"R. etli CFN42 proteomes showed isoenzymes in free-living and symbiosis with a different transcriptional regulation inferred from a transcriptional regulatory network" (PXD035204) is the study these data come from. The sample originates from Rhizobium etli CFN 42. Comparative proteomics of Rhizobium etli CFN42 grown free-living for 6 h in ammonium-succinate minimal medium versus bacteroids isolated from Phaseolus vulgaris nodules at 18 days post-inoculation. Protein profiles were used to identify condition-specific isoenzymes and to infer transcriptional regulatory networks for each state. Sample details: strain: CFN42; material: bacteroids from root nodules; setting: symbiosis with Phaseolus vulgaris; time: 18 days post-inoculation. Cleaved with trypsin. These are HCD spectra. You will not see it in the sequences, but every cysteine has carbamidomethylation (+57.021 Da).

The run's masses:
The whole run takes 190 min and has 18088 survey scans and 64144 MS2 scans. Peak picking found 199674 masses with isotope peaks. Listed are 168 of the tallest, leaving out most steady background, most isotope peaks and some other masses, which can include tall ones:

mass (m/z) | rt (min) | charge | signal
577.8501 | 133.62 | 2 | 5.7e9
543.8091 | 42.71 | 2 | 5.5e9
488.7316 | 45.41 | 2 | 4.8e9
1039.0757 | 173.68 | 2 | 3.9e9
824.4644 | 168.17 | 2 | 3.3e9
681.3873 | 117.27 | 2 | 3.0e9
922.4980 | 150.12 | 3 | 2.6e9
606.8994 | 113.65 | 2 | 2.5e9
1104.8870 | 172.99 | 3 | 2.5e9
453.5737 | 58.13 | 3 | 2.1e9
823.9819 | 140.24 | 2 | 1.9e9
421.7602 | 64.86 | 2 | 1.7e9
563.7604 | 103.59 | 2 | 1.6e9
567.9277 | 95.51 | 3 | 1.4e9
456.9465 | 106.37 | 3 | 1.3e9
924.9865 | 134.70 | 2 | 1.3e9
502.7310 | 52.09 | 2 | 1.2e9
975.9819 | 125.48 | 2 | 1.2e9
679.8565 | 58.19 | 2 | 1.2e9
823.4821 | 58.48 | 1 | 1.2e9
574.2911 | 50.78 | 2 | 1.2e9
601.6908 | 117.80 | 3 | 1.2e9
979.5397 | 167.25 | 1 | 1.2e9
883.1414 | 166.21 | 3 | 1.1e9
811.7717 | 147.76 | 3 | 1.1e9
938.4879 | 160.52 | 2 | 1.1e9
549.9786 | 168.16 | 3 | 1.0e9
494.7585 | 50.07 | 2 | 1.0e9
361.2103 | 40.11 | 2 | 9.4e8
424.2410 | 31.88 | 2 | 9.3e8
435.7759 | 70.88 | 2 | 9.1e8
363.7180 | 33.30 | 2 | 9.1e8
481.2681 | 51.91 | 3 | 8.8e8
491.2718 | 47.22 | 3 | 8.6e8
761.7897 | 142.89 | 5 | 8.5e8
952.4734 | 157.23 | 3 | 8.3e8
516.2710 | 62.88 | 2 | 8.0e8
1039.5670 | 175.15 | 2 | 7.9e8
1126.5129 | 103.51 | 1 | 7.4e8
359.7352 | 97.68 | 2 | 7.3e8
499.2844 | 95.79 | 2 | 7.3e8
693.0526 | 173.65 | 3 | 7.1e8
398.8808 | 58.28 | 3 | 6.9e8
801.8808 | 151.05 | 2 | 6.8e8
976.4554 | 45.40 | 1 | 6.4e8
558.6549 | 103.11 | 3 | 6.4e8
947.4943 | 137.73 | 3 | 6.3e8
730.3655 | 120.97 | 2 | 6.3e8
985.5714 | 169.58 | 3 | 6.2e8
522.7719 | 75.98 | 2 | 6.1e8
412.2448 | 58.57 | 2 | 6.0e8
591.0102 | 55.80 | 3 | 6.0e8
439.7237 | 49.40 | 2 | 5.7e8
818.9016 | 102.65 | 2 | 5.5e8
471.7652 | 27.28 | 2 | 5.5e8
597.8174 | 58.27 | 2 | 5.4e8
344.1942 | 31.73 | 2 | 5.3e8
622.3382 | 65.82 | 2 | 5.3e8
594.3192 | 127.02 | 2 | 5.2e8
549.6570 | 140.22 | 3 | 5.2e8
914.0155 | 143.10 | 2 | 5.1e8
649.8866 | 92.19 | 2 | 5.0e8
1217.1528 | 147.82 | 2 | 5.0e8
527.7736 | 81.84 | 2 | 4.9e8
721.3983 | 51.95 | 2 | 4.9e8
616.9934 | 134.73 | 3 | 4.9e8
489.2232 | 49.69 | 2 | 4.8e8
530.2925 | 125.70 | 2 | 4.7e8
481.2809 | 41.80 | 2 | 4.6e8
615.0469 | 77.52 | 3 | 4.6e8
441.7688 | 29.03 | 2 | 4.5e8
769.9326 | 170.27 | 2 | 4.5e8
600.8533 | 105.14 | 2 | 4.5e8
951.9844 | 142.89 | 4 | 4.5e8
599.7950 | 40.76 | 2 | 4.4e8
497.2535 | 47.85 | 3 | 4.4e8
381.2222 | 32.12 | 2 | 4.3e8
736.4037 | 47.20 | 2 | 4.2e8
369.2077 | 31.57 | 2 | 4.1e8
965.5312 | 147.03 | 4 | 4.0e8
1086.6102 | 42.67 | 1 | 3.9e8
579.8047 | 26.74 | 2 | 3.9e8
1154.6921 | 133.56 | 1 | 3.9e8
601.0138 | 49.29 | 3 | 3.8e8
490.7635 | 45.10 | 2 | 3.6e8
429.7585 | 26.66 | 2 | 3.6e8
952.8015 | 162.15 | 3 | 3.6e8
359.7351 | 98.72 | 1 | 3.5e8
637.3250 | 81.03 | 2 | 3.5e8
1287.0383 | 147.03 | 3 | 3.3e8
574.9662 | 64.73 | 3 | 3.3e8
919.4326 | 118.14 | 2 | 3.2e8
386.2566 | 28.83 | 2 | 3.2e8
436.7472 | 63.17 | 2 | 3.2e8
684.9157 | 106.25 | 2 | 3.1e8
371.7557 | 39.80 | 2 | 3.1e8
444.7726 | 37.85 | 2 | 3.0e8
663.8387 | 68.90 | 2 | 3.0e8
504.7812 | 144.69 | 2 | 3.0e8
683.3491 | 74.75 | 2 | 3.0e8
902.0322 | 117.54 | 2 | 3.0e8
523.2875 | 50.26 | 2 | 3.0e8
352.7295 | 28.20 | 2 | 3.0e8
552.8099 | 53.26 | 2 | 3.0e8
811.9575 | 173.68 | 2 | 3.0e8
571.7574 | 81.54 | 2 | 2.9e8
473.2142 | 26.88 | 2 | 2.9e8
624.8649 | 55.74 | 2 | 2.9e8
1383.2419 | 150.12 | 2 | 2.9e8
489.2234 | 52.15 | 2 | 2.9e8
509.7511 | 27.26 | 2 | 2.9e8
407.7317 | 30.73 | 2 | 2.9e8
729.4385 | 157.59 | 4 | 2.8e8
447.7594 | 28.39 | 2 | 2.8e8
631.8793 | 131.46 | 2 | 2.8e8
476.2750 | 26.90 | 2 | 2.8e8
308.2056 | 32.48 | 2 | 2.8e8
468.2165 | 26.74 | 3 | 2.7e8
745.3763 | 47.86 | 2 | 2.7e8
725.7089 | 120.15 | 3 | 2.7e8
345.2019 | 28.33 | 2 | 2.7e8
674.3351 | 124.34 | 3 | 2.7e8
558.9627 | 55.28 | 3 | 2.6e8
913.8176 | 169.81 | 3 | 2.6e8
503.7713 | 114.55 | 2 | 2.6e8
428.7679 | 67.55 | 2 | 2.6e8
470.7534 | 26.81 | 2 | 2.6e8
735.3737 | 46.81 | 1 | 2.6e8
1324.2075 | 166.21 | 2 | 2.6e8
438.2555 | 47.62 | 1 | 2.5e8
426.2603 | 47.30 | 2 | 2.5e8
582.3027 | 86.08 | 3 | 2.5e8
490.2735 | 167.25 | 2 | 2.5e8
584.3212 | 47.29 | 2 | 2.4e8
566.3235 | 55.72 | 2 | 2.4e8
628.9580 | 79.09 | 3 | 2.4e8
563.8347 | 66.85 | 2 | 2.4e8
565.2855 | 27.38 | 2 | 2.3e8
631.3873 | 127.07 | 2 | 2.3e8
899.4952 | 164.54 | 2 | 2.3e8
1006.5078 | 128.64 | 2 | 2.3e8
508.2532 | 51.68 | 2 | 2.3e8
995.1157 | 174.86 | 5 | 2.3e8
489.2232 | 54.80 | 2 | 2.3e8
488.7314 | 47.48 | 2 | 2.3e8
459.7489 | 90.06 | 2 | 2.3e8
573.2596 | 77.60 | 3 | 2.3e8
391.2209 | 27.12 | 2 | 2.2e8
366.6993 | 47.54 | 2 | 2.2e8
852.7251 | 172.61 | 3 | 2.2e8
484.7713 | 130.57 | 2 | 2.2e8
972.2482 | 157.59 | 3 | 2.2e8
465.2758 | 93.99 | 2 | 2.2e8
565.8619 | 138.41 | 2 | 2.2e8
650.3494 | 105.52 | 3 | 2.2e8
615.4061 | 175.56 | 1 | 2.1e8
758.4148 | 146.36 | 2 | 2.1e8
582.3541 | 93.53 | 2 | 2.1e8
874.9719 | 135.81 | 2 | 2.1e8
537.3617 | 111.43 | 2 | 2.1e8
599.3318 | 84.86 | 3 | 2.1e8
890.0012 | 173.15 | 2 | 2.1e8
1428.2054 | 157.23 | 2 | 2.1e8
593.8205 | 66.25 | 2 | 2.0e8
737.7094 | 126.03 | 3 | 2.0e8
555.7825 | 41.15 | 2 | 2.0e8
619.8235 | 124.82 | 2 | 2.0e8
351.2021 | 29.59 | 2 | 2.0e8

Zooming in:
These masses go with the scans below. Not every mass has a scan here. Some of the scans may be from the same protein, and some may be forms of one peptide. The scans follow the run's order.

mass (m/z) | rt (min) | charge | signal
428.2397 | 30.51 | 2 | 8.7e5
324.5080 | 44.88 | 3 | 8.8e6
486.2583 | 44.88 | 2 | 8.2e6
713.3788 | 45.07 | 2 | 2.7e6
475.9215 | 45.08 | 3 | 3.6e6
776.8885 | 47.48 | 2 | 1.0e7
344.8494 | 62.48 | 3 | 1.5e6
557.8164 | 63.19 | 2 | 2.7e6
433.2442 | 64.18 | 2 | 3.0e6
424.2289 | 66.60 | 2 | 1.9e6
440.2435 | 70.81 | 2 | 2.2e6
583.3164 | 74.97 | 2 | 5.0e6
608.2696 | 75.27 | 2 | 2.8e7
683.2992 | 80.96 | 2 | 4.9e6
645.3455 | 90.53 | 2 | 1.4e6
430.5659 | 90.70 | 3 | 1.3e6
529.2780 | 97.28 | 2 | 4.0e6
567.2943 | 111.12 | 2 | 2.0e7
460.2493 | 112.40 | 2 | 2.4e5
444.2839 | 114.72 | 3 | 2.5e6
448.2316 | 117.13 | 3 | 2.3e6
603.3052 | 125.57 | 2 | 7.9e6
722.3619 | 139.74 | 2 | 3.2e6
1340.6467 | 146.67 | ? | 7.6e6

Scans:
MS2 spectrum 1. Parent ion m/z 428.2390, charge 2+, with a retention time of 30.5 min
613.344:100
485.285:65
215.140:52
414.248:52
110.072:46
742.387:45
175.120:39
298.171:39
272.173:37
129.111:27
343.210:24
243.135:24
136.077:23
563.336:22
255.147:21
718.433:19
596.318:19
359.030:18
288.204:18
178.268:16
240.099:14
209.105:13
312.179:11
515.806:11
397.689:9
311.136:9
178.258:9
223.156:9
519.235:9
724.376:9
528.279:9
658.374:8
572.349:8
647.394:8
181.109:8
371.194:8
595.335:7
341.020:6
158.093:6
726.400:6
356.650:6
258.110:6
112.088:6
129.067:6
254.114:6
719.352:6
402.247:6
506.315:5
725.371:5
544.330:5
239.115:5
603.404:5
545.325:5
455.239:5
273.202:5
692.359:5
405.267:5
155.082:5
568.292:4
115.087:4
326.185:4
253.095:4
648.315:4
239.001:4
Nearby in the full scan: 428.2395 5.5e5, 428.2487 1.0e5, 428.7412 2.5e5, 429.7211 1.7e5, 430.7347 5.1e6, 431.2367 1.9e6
Proposed sequence: IEQAAAPR
Confidence in the match: 99%
Ion assignments:
R-NH3 immonium: 112.088
y1-NH3: 158.093
y1: 175.120
a2: 215.140
int. EQ-H2O: 240.099
b2: 243.135
y2-NH3: 255.147
int. EQ: 258.110
y2: 272.173
y3-NH3: 326.185
y3: 343.210
b3: 371.194
y4: 414.248
y5: 485.285
y6-NH3: 596.318
y6: 613.344
y7-H2O: 724.376
y7: 742.387

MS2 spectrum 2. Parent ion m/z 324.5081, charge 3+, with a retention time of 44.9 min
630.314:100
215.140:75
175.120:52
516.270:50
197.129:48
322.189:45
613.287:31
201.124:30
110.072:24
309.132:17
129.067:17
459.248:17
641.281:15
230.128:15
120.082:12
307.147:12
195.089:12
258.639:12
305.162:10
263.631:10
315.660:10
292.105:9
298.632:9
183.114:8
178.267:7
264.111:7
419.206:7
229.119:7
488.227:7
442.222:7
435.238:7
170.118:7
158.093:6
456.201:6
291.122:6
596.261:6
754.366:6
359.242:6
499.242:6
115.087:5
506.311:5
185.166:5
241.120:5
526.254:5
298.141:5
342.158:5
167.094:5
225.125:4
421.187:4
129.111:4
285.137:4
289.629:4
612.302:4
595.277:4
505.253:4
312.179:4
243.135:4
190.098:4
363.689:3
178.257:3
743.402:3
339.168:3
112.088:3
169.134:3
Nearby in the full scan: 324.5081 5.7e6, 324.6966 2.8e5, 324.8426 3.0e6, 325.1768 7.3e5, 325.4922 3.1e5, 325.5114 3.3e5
Proposed sequence: VEINGHFR
Confidence in the match: 99%
Ion assignments:
H immonium: 110.072
R-NH3 immonium: 112.088
F immonium: 120.082
y1-NH3: 158.093
int. GH-CO: 167.094
y1: 175.120
int. GH: 195.089
a2: 201.124
int. EI-CO: 215.140
int. EI-H2O: 225.125
b2: 229.119
y3++: 230.128
int. EI: 243.135
y4++: 258.639
int. HF: 285.137
y2-NH3: 305.162
y5-NH3++: 307.147
int. NGH: 309.132
y5++: 315.660
y2: 322.189
int. GHF: 342.158
y6-NH3++: 363.689
y3-NH3: 442.222
int. NGHF: 456.201
y3: 459.248
y4-NH3: 499.242
y4: 516.270
y5-NH3: 613.287
y5: 630.314
y6: 743.402

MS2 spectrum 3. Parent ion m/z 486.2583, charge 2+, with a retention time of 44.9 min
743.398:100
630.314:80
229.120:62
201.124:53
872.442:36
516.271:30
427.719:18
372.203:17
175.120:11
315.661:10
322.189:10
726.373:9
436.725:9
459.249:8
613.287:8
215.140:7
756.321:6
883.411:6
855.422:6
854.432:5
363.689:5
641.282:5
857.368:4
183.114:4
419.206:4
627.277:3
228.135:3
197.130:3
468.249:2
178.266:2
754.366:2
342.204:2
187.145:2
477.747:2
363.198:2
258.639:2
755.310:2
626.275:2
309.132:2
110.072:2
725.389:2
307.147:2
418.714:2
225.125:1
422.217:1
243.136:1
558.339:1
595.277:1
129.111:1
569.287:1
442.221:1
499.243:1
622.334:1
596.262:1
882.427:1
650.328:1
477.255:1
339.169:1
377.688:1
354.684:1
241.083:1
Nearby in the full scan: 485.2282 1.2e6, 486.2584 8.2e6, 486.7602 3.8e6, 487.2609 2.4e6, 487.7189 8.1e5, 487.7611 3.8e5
The same neutral mass as scan 2, in a different charge state and at about the same time. Recurring here: scan 2's y1, y2, y3, y4, y4++, y5, y5++ and y6.
Proposed sequence: VEINGHFR
Confidence in the match: 99%
Ion assignments:
H immonium: 110.072
y1: 175.120
a2: 201.124
int. EI-CO: 215.140
int. EI-H2O: 225.125
int. IN: 228.135
b2: 229.120
int. EI: 243.136
y4++: 258.639
y5-NH3++: 307.147
int. NGH: 309.132
y5++: 315.661
y2: 322.189
b3: 342.204
y6-NH3++: 363.689
y6++: 372.203
int. INGH: 422.217
y7-H2O++: 427.719
y7++: 436.725
y3-NH3: 442.221
y3: 459.249
precursor-H2O++: 477.255
precursor-NH3++: 477.747
y4-NH3: 499.243
y4: 516.271
y5-NH3: 613.287
a6: 622.334
y5: 630.314
b6: 650.328
y6-NH3: 726.373
y6: 743.398
y7-H2O: 854.432
y7-NH3: 855.422
y7: 872.442

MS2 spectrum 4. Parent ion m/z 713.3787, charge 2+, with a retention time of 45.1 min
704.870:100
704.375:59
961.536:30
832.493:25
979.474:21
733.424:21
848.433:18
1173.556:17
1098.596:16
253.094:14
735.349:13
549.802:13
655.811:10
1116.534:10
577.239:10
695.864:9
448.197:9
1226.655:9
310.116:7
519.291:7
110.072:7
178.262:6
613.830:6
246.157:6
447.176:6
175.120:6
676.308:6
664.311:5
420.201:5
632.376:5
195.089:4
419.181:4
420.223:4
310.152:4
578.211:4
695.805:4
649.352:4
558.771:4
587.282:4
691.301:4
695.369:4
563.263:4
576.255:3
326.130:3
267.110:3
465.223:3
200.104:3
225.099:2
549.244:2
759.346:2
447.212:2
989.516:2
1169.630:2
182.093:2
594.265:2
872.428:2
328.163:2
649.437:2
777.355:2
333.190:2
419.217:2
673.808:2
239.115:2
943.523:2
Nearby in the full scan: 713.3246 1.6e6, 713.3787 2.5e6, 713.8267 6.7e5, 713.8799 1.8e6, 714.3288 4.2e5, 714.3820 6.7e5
Proposed sequence: QAGAHEVTIVSGTR
Confidence in the match: 99%
Ion assignments:
H immonium: 110.072
y1: 175.120
b2-H2O: 182.093
b2: 200.104
b3-H2O: 239.115
int. HE: 267.110
b4-H2O: 310.152
b4: 328.163
y3: 333.190
y4: 420.223
b5-H2O: 447.212
b5-NH3: 448.197
b5: 465.223
y5: 519.291
y10++: 549.802
b6-H2O: 576.255
b6-NH3: 577.239
b6: 594.265
y12++: 613.830
y6: 632.376
y13++: 649.352
b7-NH3: 676.308
precursor-H2O++: 704.375
precursor-NH3++: 704.870
y7: 733.424
b8-NH3: 777.355
y8: 832.493
y9-H2O: 943.523
y9: 961.536
b10-NH3: 989.516
y10: 1098.596
y11: 1169.630
y12: 1226.655
Another precursor seems to contribute: DHGHMLATGMEAR, 2+, precursor 713.32. Ions: y2 246.157, b2 253.094, b3 310.116, b4 447.176, y5 563.263, y6 664.311, b6 691.301, y7 735.349, y8 848.433, y9 979.474, y10 1116.534, y11 1173.556

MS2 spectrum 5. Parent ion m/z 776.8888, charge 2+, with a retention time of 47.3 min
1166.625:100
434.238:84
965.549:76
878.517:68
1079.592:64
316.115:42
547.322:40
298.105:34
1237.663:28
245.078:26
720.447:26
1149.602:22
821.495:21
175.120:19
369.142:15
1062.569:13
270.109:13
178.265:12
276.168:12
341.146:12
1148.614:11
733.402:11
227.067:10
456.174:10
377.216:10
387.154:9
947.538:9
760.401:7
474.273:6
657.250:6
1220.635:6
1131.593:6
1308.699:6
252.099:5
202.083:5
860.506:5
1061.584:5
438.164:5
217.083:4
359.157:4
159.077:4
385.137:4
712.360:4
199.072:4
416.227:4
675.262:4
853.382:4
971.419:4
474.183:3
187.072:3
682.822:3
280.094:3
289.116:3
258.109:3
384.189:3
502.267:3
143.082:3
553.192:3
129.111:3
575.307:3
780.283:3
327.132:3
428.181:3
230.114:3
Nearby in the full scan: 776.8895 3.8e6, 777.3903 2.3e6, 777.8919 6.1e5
Proposed sequence: unknown

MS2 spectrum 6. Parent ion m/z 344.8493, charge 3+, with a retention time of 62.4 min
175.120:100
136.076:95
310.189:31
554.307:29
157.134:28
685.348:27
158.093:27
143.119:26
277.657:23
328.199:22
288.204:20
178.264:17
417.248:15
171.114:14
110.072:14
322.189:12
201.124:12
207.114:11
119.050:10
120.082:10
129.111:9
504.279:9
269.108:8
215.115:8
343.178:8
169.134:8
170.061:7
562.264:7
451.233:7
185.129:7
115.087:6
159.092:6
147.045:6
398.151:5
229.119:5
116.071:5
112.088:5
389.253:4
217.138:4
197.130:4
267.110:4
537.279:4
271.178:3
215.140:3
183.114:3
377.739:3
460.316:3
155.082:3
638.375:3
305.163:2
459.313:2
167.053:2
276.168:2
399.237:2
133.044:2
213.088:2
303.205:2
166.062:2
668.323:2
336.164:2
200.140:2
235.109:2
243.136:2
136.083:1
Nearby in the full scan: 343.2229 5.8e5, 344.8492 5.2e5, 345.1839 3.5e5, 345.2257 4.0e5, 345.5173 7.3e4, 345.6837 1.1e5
Proposed sequence: YAIMHELR
Confidence in the match: 99%
Ion assignments:
H immonium: 110.072
R-NH3 immonium: 112.088
Y immonium: 136.076
int. AI-CO: 157.134
y1-NH3: 158.093
y1: 175.120
int. AI: 185.129
a2: 207.114
int. EL-CO: 215.140
y5+++: 229.119
b2: 235.109
int. EL: 243.136
int. HE: 267.110
int. MH: 269.108
y2-NH3: 271.178
y4++: 277.657
y2: 288.204
y5++: 343.178
int. MHE: 398.151
y3-H2O: 399.237
y3: 417.248
y4-NH3: 537.279
y4: 554.307
y5-NH3: 668.323
y5: 685.348

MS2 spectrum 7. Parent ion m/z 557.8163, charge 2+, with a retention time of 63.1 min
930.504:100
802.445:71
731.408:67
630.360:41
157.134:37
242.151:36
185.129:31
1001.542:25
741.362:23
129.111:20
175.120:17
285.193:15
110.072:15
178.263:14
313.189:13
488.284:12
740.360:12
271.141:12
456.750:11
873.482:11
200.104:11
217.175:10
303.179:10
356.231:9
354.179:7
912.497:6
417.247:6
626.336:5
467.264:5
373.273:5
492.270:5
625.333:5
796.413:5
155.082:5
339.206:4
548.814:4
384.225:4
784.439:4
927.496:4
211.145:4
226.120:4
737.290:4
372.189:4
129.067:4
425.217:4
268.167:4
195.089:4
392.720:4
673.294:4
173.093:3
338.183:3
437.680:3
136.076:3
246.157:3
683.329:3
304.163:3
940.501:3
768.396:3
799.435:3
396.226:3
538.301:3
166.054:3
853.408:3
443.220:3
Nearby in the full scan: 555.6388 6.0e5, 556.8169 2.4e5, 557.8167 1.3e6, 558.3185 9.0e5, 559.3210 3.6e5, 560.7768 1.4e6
Proposed sequence: LAGAATAAAIER
Confidence in the match: 99%
Ion assignments:
int. AG: 129.067
int. AT-H2O: 155.082
a2: 157.134
int. AT: 173.093
y1: 175.120
b2: 185.129
int. AGA: 200.104
b3: 242.151
int. AGAA: 271.141
a4: 285.193
y2: 304.163
b4: 313.189
a5: 356.231
b5: 384.225
y8-H2O++: 392.720
y3: 417.247
y10-H2O++: 456.750
b6-H2O: 467.264
y4: 488.284
y11-H2O++: 492.270
b7-H2O: 538.301
precursor-H2O++: 548.814
y6: 630.360
y7: 731.408
y8-H2O: 784.439
y8: 802.445
y9: 873.482
y10-H2O: 912.497
y10: 930.504
y11: 1001.542

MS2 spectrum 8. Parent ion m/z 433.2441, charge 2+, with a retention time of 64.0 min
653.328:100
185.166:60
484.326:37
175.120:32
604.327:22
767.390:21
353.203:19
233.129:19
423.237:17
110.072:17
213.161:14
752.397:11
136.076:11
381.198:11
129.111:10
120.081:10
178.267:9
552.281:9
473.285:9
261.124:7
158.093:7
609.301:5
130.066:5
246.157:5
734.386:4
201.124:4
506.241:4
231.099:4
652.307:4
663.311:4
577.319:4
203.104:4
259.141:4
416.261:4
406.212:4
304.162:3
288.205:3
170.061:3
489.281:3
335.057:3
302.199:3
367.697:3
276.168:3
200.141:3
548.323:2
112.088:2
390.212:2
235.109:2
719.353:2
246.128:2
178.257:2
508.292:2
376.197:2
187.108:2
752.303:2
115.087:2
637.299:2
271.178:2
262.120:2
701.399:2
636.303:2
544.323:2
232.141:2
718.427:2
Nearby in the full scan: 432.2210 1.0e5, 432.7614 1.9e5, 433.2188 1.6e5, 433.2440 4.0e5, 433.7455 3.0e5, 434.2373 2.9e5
Proposed sequence: LVTEFTR
Confidence in the match: 99%
Ion assignments:
R-NH3 immonium: 112.088
F immonium: 120.081
y1-NH3: 158.093
y1: 175.120
a2: 185.166
int. VT: 201.124
int. TE-CO: 203.104
b2: 213.161
int. TE: 231.099
y2-NH3: 259.141
y2: 276.168
y6-H2O++: 367.697
y3-NH3: 406.212
y3: 423.237
y4: 552.281
y5-NH3: 636.303
y5: 653.328
y6-H2O: 734.386
y6: 752.397

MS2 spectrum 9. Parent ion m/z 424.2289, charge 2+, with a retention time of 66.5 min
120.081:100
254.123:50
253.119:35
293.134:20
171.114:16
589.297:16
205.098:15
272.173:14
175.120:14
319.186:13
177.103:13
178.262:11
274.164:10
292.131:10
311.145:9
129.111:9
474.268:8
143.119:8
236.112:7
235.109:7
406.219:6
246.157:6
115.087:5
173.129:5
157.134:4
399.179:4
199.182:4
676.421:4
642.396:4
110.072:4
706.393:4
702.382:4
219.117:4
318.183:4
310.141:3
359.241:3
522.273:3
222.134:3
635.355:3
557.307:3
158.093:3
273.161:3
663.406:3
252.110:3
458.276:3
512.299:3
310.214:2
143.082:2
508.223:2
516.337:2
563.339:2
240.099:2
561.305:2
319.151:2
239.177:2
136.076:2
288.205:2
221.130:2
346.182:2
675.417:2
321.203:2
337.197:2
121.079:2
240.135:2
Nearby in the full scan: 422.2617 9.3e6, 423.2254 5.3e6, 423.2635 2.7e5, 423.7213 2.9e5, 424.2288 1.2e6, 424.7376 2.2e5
Proposed sequence: no peptide assigned

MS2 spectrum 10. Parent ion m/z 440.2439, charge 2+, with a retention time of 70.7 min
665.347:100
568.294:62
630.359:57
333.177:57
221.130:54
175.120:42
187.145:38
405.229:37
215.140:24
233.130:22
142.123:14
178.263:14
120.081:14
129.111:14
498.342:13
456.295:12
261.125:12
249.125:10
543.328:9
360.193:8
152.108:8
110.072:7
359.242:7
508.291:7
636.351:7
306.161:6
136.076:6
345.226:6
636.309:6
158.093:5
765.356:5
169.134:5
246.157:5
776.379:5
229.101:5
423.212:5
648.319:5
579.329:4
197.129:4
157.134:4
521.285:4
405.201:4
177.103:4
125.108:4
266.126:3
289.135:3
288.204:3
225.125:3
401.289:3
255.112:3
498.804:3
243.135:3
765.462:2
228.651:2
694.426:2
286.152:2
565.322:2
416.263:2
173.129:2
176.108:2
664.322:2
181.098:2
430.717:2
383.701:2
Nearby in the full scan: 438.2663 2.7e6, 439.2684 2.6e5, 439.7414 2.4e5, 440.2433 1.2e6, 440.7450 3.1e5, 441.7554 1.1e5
Proposed sequence: LTPYVMR
Confidence in the match: 98%
Ion assignments:
Y immonium: 136.076
y1-NH3: 158.093
y1: 175.120
a2: 187.145
b2-H2O: 197.129
b2: 215.140
int. PY-CO: 233.130
int. PY: 261.125
y2-NH3: 289.135
y2: 306.161
y5++: 333.177
int. PYV: 360.193
y6++: 383.701
y3: 405.229
y4: 568.294
y5-NH3: 648.319
y5: 665.347
Another precursor seems to contribute: TFSSPLAR, 2+, precursor 439.74. Ions: y2 246.157, b2 249.125, y3 359.242, y4 456.295, y5 543.328, y6 630.359

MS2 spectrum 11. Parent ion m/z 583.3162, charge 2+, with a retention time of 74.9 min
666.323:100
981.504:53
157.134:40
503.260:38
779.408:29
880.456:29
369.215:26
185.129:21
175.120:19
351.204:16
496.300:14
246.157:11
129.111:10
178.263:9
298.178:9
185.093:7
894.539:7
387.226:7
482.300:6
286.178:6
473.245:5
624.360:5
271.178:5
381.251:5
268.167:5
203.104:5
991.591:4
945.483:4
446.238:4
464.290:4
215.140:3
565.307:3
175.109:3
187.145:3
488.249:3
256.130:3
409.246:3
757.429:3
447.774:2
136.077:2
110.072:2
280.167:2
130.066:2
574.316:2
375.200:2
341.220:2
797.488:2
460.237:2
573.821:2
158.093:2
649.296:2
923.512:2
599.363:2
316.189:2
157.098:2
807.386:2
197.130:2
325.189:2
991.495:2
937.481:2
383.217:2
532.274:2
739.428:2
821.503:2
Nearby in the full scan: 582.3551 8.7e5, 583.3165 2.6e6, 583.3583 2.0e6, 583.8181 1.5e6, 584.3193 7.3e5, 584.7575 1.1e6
Proposed sequence: AITTIYGAEAR
Confidence in the match: 99%
Ion assignments:
Y immonium: 136.077
a2: 157.134
y1-NH3: 158.093
int. TT-CO: 175.109
y1: 175.120
int. TT-H2O: 185.093
b2: 185.129
int. IT-CO: 187.145
int. IT-H2O: 197.130
int. TT: 203.104
int. IT: 215.140
y2: 246.157
b3-H2O: 268.167
b3: 286.178
int. ITT-H2O: 298.178
int. ITT: 316.189
b4-H2O: 369.215
y3: 375.200
b4: 387.226
y4: 446.238
b5-H2O: 482.300
y5: 503.260
precursor-H2O++: 574.316
y6-NH3: 649.296
y6: 666.323
y7: 779.408
y8: 880.456
y9: 981.504

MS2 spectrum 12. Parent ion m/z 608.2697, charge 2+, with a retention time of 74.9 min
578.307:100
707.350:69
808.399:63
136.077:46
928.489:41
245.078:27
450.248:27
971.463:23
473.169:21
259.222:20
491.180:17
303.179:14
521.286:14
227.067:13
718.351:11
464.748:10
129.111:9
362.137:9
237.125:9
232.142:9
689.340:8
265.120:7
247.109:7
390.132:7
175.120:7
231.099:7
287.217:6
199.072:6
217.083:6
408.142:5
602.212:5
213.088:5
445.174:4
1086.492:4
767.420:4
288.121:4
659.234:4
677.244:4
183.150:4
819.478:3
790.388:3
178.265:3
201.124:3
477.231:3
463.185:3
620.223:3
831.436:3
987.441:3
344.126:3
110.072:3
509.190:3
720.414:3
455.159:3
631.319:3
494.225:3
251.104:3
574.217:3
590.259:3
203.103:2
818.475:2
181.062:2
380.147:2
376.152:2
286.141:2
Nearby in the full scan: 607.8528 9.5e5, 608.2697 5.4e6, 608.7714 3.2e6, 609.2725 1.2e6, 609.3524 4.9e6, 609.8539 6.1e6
Proposed sequence: EDYTEGAFAGR
Confidence in the match: 99%
Ion assignments:
Y immonium: 136.077
y1: 175.120
int. TE-CO: 203.103
int. TE-H2O: 213.088
a2: 217.083
b2-H2O: 227.067
int. TE: 231.099
y2: 232.142
int. YT-CO: 237.125
b2: 245.078
int. YT-H2O: 247.109
int. YT: 265.120
int. TEG: 288.121
y3: 303.179
a3: 380.147
b3-H2O: 390.132
b3: 408.142
y4: 450.248
y9-H2O++: 477.231
b4-H2O: 491.180
b4: 509.190
y5: 521.286
y6: 578.307
b5-H2O: 620.223
b6-H2O: 677.244
y7-H2O: 689.340
y7: 707.350
y8-H2O: 790.388
y8: 808.399
y9: 971.463
y10: 1086.492

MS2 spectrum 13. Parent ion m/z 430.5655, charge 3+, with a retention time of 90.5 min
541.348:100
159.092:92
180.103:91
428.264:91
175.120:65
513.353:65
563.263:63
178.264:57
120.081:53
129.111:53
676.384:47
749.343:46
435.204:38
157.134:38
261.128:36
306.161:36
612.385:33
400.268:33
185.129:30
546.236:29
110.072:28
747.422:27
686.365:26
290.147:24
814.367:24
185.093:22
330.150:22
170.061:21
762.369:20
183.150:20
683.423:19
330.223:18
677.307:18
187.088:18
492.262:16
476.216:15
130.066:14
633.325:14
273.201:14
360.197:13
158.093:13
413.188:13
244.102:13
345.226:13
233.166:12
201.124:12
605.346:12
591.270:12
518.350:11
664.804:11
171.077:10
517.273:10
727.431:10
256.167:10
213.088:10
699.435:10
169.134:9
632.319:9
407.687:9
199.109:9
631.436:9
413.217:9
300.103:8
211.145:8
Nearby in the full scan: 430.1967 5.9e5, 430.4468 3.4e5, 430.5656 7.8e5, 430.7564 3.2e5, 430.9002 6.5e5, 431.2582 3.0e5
Proposed sequence: RISAIWQEMR
Confidence in the match: 99%
Ion assignments:
y1-NH3: 158.093
W immonium: 159.092
y1: 175.120
y2: 306.161
a4: 400.268
b4: 428.264
y3: 435.204
a5: 513.353
b5: 541.348
y4-NH3: 546.236
y4: 563.263
a6: 699.435
b6: 727.431
y5: 749.343

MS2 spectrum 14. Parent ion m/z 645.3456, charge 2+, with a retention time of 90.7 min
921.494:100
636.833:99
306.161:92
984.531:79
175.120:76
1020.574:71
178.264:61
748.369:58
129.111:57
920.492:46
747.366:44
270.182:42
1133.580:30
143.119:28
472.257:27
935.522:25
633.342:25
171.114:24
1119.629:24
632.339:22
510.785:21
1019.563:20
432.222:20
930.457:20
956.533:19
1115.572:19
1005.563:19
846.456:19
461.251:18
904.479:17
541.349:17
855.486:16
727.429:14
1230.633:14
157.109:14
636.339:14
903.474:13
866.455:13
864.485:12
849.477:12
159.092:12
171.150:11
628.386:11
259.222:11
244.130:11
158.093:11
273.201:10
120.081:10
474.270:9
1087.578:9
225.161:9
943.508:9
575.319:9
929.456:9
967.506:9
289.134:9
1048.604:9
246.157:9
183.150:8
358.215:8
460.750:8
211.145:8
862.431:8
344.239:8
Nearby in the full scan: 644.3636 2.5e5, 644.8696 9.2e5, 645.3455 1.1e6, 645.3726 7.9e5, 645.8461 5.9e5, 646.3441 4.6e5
Same neutral mass as scan 13, in a different charge state and at about the same time. Shared peaks include scan 13's b5, b6, y1 and y2.
Proposed sequence: RISAIWQEMR
Confidence in the match: 99%
Ion assignments:
y1-H2O: 157.109
y1-NH3: 158.093
W immonium: 159.092
y1: 175.120
y2-NH3: 289.134
y2: 306.161
b5: 541.349
precursor-H2O++: 636.339
precursor-NH3++: 636.833
b6: 727.429
b7: 855.486
y6: 862.431
a8: 956.533
b8-NH3: 967.506
b8: 984.531
a9: 1087.578
b9: 1115.572
y9: 1133.580

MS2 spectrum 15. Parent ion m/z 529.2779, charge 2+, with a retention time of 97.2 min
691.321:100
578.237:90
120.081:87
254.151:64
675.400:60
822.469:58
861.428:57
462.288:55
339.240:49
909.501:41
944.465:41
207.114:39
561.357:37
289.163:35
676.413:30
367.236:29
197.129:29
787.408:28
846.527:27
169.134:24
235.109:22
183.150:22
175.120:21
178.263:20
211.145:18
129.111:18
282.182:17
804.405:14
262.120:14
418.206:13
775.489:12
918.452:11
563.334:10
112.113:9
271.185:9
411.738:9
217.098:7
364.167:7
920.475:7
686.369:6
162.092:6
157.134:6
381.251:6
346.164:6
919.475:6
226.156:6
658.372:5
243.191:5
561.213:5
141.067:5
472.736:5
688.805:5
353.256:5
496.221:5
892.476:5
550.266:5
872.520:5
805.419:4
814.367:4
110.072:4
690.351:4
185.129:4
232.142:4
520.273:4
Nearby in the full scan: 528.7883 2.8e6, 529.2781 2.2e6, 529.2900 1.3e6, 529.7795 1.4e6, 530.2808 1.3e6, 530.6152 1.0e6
Proposed sequence: unidentified

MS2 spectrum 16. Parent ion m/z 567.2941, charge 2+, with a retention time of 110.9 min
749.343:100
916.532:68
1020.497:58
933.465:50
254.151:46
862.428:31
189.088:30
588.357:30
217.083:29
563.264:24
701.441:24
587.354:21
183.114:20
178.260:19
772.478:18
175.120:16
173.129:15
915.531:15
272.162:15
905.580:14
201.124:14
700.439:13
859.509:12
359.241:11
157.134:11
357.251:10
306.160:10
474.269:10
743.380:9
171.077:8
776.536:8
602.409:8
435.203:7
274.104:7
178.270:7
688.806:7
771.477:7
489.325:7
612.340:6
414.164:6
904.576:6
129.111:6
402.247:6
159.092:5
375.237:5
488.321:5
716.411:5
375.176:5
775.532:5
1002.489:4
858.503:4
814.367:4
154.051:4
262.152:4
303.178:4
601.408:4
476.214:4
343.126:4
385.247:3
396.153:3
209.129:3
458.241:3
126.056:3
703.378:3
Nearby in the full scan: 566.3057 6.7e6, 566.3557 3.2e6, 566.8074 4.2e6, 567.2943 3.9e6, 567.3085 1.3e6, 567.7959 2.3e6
Against scan 13, this peptide measures about 156.10 Da lighter. Recurring here: scan 13's y1, y2, y3, y4 and y5. Shifted by that mass: scan 13's b4 to 272.162 (b3 here), b5 to 385.247 (b4 here).
Proposed sequence: ISAIWQEMR
Confidence in the match: 99%
Ion assignments:
W immonium: 159.092
a2: 173.129
y1: 175.120
b2-H2O: 183.114
b2: 201.124
b3-H2O: 254.151
b3: 272.162
y2: 306.160
a4: 357.251
y5++: 375.176
b4: 385.247
y3: 435.203
int. SAIW: 458.241
y4: 563.264
y5: 749.343
y6: 862.428
y7: 933.465
y8-H2O: 1002.489
y8: 1020.497
Another precursor seems to contribute: SEGSAILDAIR, 2+, precursor 566.31. Ions: b2 217.083, b3 274.104, y3 359.241, y4 474.269, y5 587.354, y6 700.439, y7 771.477, y8 858.503, y9 915.531

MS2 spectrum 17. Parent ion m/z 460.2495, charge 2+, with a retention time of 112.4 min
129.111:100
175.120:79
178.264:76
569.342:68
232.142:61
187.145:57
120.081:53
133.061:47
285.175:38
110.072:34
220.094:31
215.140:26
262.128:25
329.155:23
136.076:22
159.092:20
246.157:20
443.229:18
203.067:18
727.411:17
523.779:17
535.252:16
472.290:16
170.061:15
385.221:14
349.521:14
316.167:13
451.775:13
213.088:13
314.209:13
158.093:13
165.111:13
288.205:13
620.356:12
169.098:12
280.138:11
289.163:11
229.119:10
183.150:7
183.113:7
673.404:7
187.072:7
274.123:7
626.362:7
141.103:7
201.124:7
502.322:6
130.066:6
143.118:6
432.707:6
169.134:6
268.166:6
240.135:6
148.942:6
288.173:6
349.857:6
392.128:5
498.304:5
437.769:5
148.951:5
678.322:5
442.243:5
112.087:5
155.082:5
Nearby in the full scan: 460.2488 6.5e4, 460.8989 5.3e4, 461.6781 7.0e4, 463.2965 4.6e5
Proposed sequence: none found

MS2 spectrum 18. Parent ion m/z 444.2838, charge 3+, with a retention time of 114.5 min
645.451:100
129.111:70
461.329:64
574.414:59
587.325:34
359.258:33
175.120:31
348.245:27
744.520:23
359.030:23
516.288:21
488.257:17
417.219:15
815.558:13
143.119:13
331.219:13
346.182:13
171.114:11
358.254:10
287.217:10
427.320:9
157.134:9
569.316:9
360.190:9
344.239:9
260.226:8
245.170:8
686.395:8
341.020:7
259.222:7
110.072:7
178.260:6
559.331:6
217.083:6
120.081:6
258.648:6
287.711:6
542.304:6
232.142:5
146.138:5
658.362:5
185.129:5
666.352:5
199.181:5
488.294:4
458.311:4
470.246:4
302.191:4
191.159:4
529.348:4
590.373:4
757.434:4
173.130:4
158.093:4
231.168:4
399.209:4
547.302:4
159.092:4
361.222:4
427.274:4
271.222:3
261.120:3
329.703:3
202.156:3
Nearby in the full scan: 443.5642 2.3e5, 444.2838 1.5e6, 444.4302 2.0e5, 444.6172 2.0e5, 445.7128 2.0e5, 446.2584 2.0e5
Proposed sequence: no peptide assigned

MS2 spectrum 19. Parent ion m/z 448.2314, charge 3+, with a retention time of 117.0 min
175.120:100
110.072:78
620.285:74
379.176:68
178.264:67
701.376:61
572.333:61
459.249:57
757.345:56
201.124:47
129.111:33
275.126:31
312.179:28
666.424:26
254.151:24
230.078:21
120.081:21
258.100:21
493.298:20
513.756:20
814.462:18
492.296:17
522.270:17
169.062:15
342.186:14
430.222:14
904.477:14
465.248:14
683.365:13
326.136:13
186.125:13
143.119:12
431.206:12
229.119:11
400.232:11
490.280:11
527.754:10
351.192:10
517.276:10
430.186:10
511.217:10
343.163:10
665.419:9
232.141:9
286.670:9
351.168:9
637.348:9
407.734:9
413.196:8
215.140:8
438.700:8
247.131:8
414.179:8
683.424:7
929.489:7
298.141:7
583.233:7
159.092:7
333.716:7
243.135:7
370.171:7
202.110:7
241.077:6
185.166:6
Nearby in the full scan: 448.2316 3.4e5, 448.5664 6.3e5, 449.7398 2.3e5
Proposed sequence: EGINDLELFHR
Confidence in the match: 99%
Ion assignments:
H immonium: 110.072
F immonium: 120.081
b2-H2O: 169.062
y1: 175.120
int. DL-CO: 201.124
int. LE-CO: 215.140
int. DL: 229.119
int. ND: 230.078
int. LE: 243.135
y4++: 286.670
y2: 312.179
y5-H2O++: 342.186
int. IND: 343.163
y5++: 351.192
y6++: 407.734
y3: 459.249
y7++: 465.248
b5-H2O: 511.217
y8-NH3++: 513.756
y8++: 522.270
y4: 572.333
y5-H2O: 683.365
y5: 701.376
y6: 814.462
y7: 929.489

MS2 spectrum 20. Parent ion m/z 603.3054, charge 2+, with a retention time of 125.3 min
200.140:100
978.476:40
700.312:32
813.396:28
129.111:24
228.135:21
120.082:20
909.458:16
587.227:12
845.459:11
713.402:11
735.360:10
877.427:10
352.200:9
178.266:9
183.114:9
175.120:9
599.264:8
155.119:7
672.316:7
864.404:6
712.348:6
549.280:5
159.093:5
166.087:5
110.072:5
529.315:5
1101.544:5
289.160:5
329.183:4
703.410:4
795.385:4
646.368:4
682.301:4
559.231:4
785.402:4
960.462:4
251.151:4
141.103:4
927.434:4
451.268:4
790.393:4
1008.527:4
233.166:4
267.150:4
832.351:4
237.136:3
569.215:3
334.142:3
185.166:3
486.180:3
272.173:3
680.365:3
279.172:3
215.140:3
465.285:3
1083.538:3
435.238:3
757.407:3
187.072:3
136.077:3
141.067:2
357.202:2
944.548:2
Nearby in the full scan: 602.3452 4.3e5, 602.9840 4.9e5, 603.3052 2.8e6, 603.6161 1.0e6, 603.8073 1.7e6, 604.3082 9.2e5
Proposed sequence: no confident match

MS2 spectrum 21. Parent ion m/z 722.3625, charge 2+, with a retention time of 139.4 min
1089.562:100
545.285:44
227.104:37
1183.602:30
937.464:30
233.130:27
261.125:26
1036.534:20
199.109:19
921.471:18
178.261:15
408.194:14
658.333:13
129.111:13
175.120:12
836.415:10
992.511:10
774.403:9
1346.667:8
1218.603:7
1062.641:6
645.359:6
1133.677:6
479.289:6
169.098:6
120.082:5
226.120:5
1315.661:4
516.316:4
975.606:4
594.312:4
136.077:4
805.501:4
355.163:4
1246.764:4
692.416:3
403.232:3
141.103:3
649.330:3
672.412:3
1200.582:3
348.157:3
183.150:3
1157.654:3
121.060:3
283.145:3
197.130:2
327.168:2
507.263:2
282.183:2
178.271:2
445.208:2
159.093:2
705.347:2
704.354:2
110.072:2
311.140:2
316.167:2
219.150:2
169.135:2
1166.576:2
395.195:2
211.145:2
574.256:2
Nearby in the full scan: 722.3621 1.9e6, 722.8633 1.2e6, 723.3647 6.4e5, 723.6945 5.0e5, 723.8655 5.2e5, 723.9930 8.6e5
Proposed sequence: GAPEPAFEEILDR
Confidence in the match: 99%
Ion assignments:
F immonium: 120.082
int. AP-CO: 141.103
int. AP: 169.098
y1: 175.120
int. PE-CO: 199.109
b3: 226.120
int. PE: 227.104
int. PAF: 316.167
a4: 327.168
int. AFE: 348.157
b4: 355.163
int. APEP: 395.195
y3: 403.232
int. EPAF: 445.208
y4: 516.316
y9++: 545.285
int. PAFEE: 574.256
y5: 645.359
y11-H2O++: 649.330
y11++: 658.333
y6: 774.403
y7: 921.471
y8: 992.511
y9: 1089.562
y10: 1218.603
y11: 1315.661

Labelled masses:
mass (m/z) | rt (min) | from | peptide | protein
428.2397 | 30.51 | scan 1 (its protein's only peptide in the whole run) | IEQAAAPR | Probable spermidine/putrescine ABC transporter, ATP-binding protein (Q2K659) (rests on one peptide)
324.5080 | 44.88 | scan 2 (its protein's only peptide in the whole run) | VEINGHFR | lpdAch2 (rests on one peptide)
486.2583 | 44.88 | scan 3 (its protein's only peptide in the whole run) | VEINGHFR | lpdAch2 (rests on one peptide)
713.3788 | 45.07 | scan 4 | QAGAHEVTIVSGTR | mobB
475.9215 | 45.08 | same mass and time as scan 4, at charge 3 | QAGAHEVTIVSGTR | mobB
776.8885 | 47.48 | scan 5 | unlabelled | -
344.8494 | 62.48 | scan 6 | YAIMHELR | mobB
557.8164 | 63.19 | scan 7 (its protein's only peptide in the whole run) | LAGAATAAAIER | ABC transporter, ATP-binding protein (Q2K2U6) (rests on one peptide)
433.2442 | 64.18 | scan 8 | LVTEFTR | mobB
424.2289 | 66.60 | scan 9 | unlabelled | -
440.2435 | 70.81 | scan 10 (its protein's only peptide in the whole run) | LTPYVMR | ABC transporter ATP-binding/permease protein (A0AAN1BHZ5) (rests on one peptide)
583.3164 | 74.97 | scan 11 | AITTIYGAEAR | sdhA
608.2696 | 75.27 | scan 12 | EDYTEGAFAGR | sdhA
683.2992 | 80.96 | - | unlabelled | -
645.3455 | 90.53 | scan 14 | RISAIWQEMR | sdhA
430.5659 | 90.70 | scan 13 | RISAIWQEMR | sdhA
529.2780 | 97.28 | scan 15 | unlabelled | -
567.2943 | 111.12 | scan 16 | ISAIWQEMR | sdhA
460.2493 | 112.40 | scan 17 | unlabelled | -
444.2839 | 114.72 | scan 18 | unlabelled | -
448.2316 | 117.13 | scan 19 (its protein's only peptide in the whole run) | EGINDLELFHR | Probable oxidoreductase protein (Q2K106) (rests on one peptide)
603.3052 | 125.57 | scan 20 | unlabelled | -
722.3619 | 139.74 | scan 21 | GAPEPAFEEILDR | mobB
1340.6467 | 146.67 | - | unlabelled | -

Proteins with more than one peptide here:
- Scans 4, 6, 8 and 21: 4 peptides of Molybdopterin-guanine dinucleotide biosynthesis protein (mobB, Q2K7J9). These scans cover residues 24-30 and 59-93 of its 172 residues.
- Scans 11, 12, 13, 14 and 16: 4 peptides of Succinate dehydrogenase flavoprotein subunit (sdhA, Q2K3E5). These scans cover residues 499-508, 536-546 and 556-566 of its 613 residues.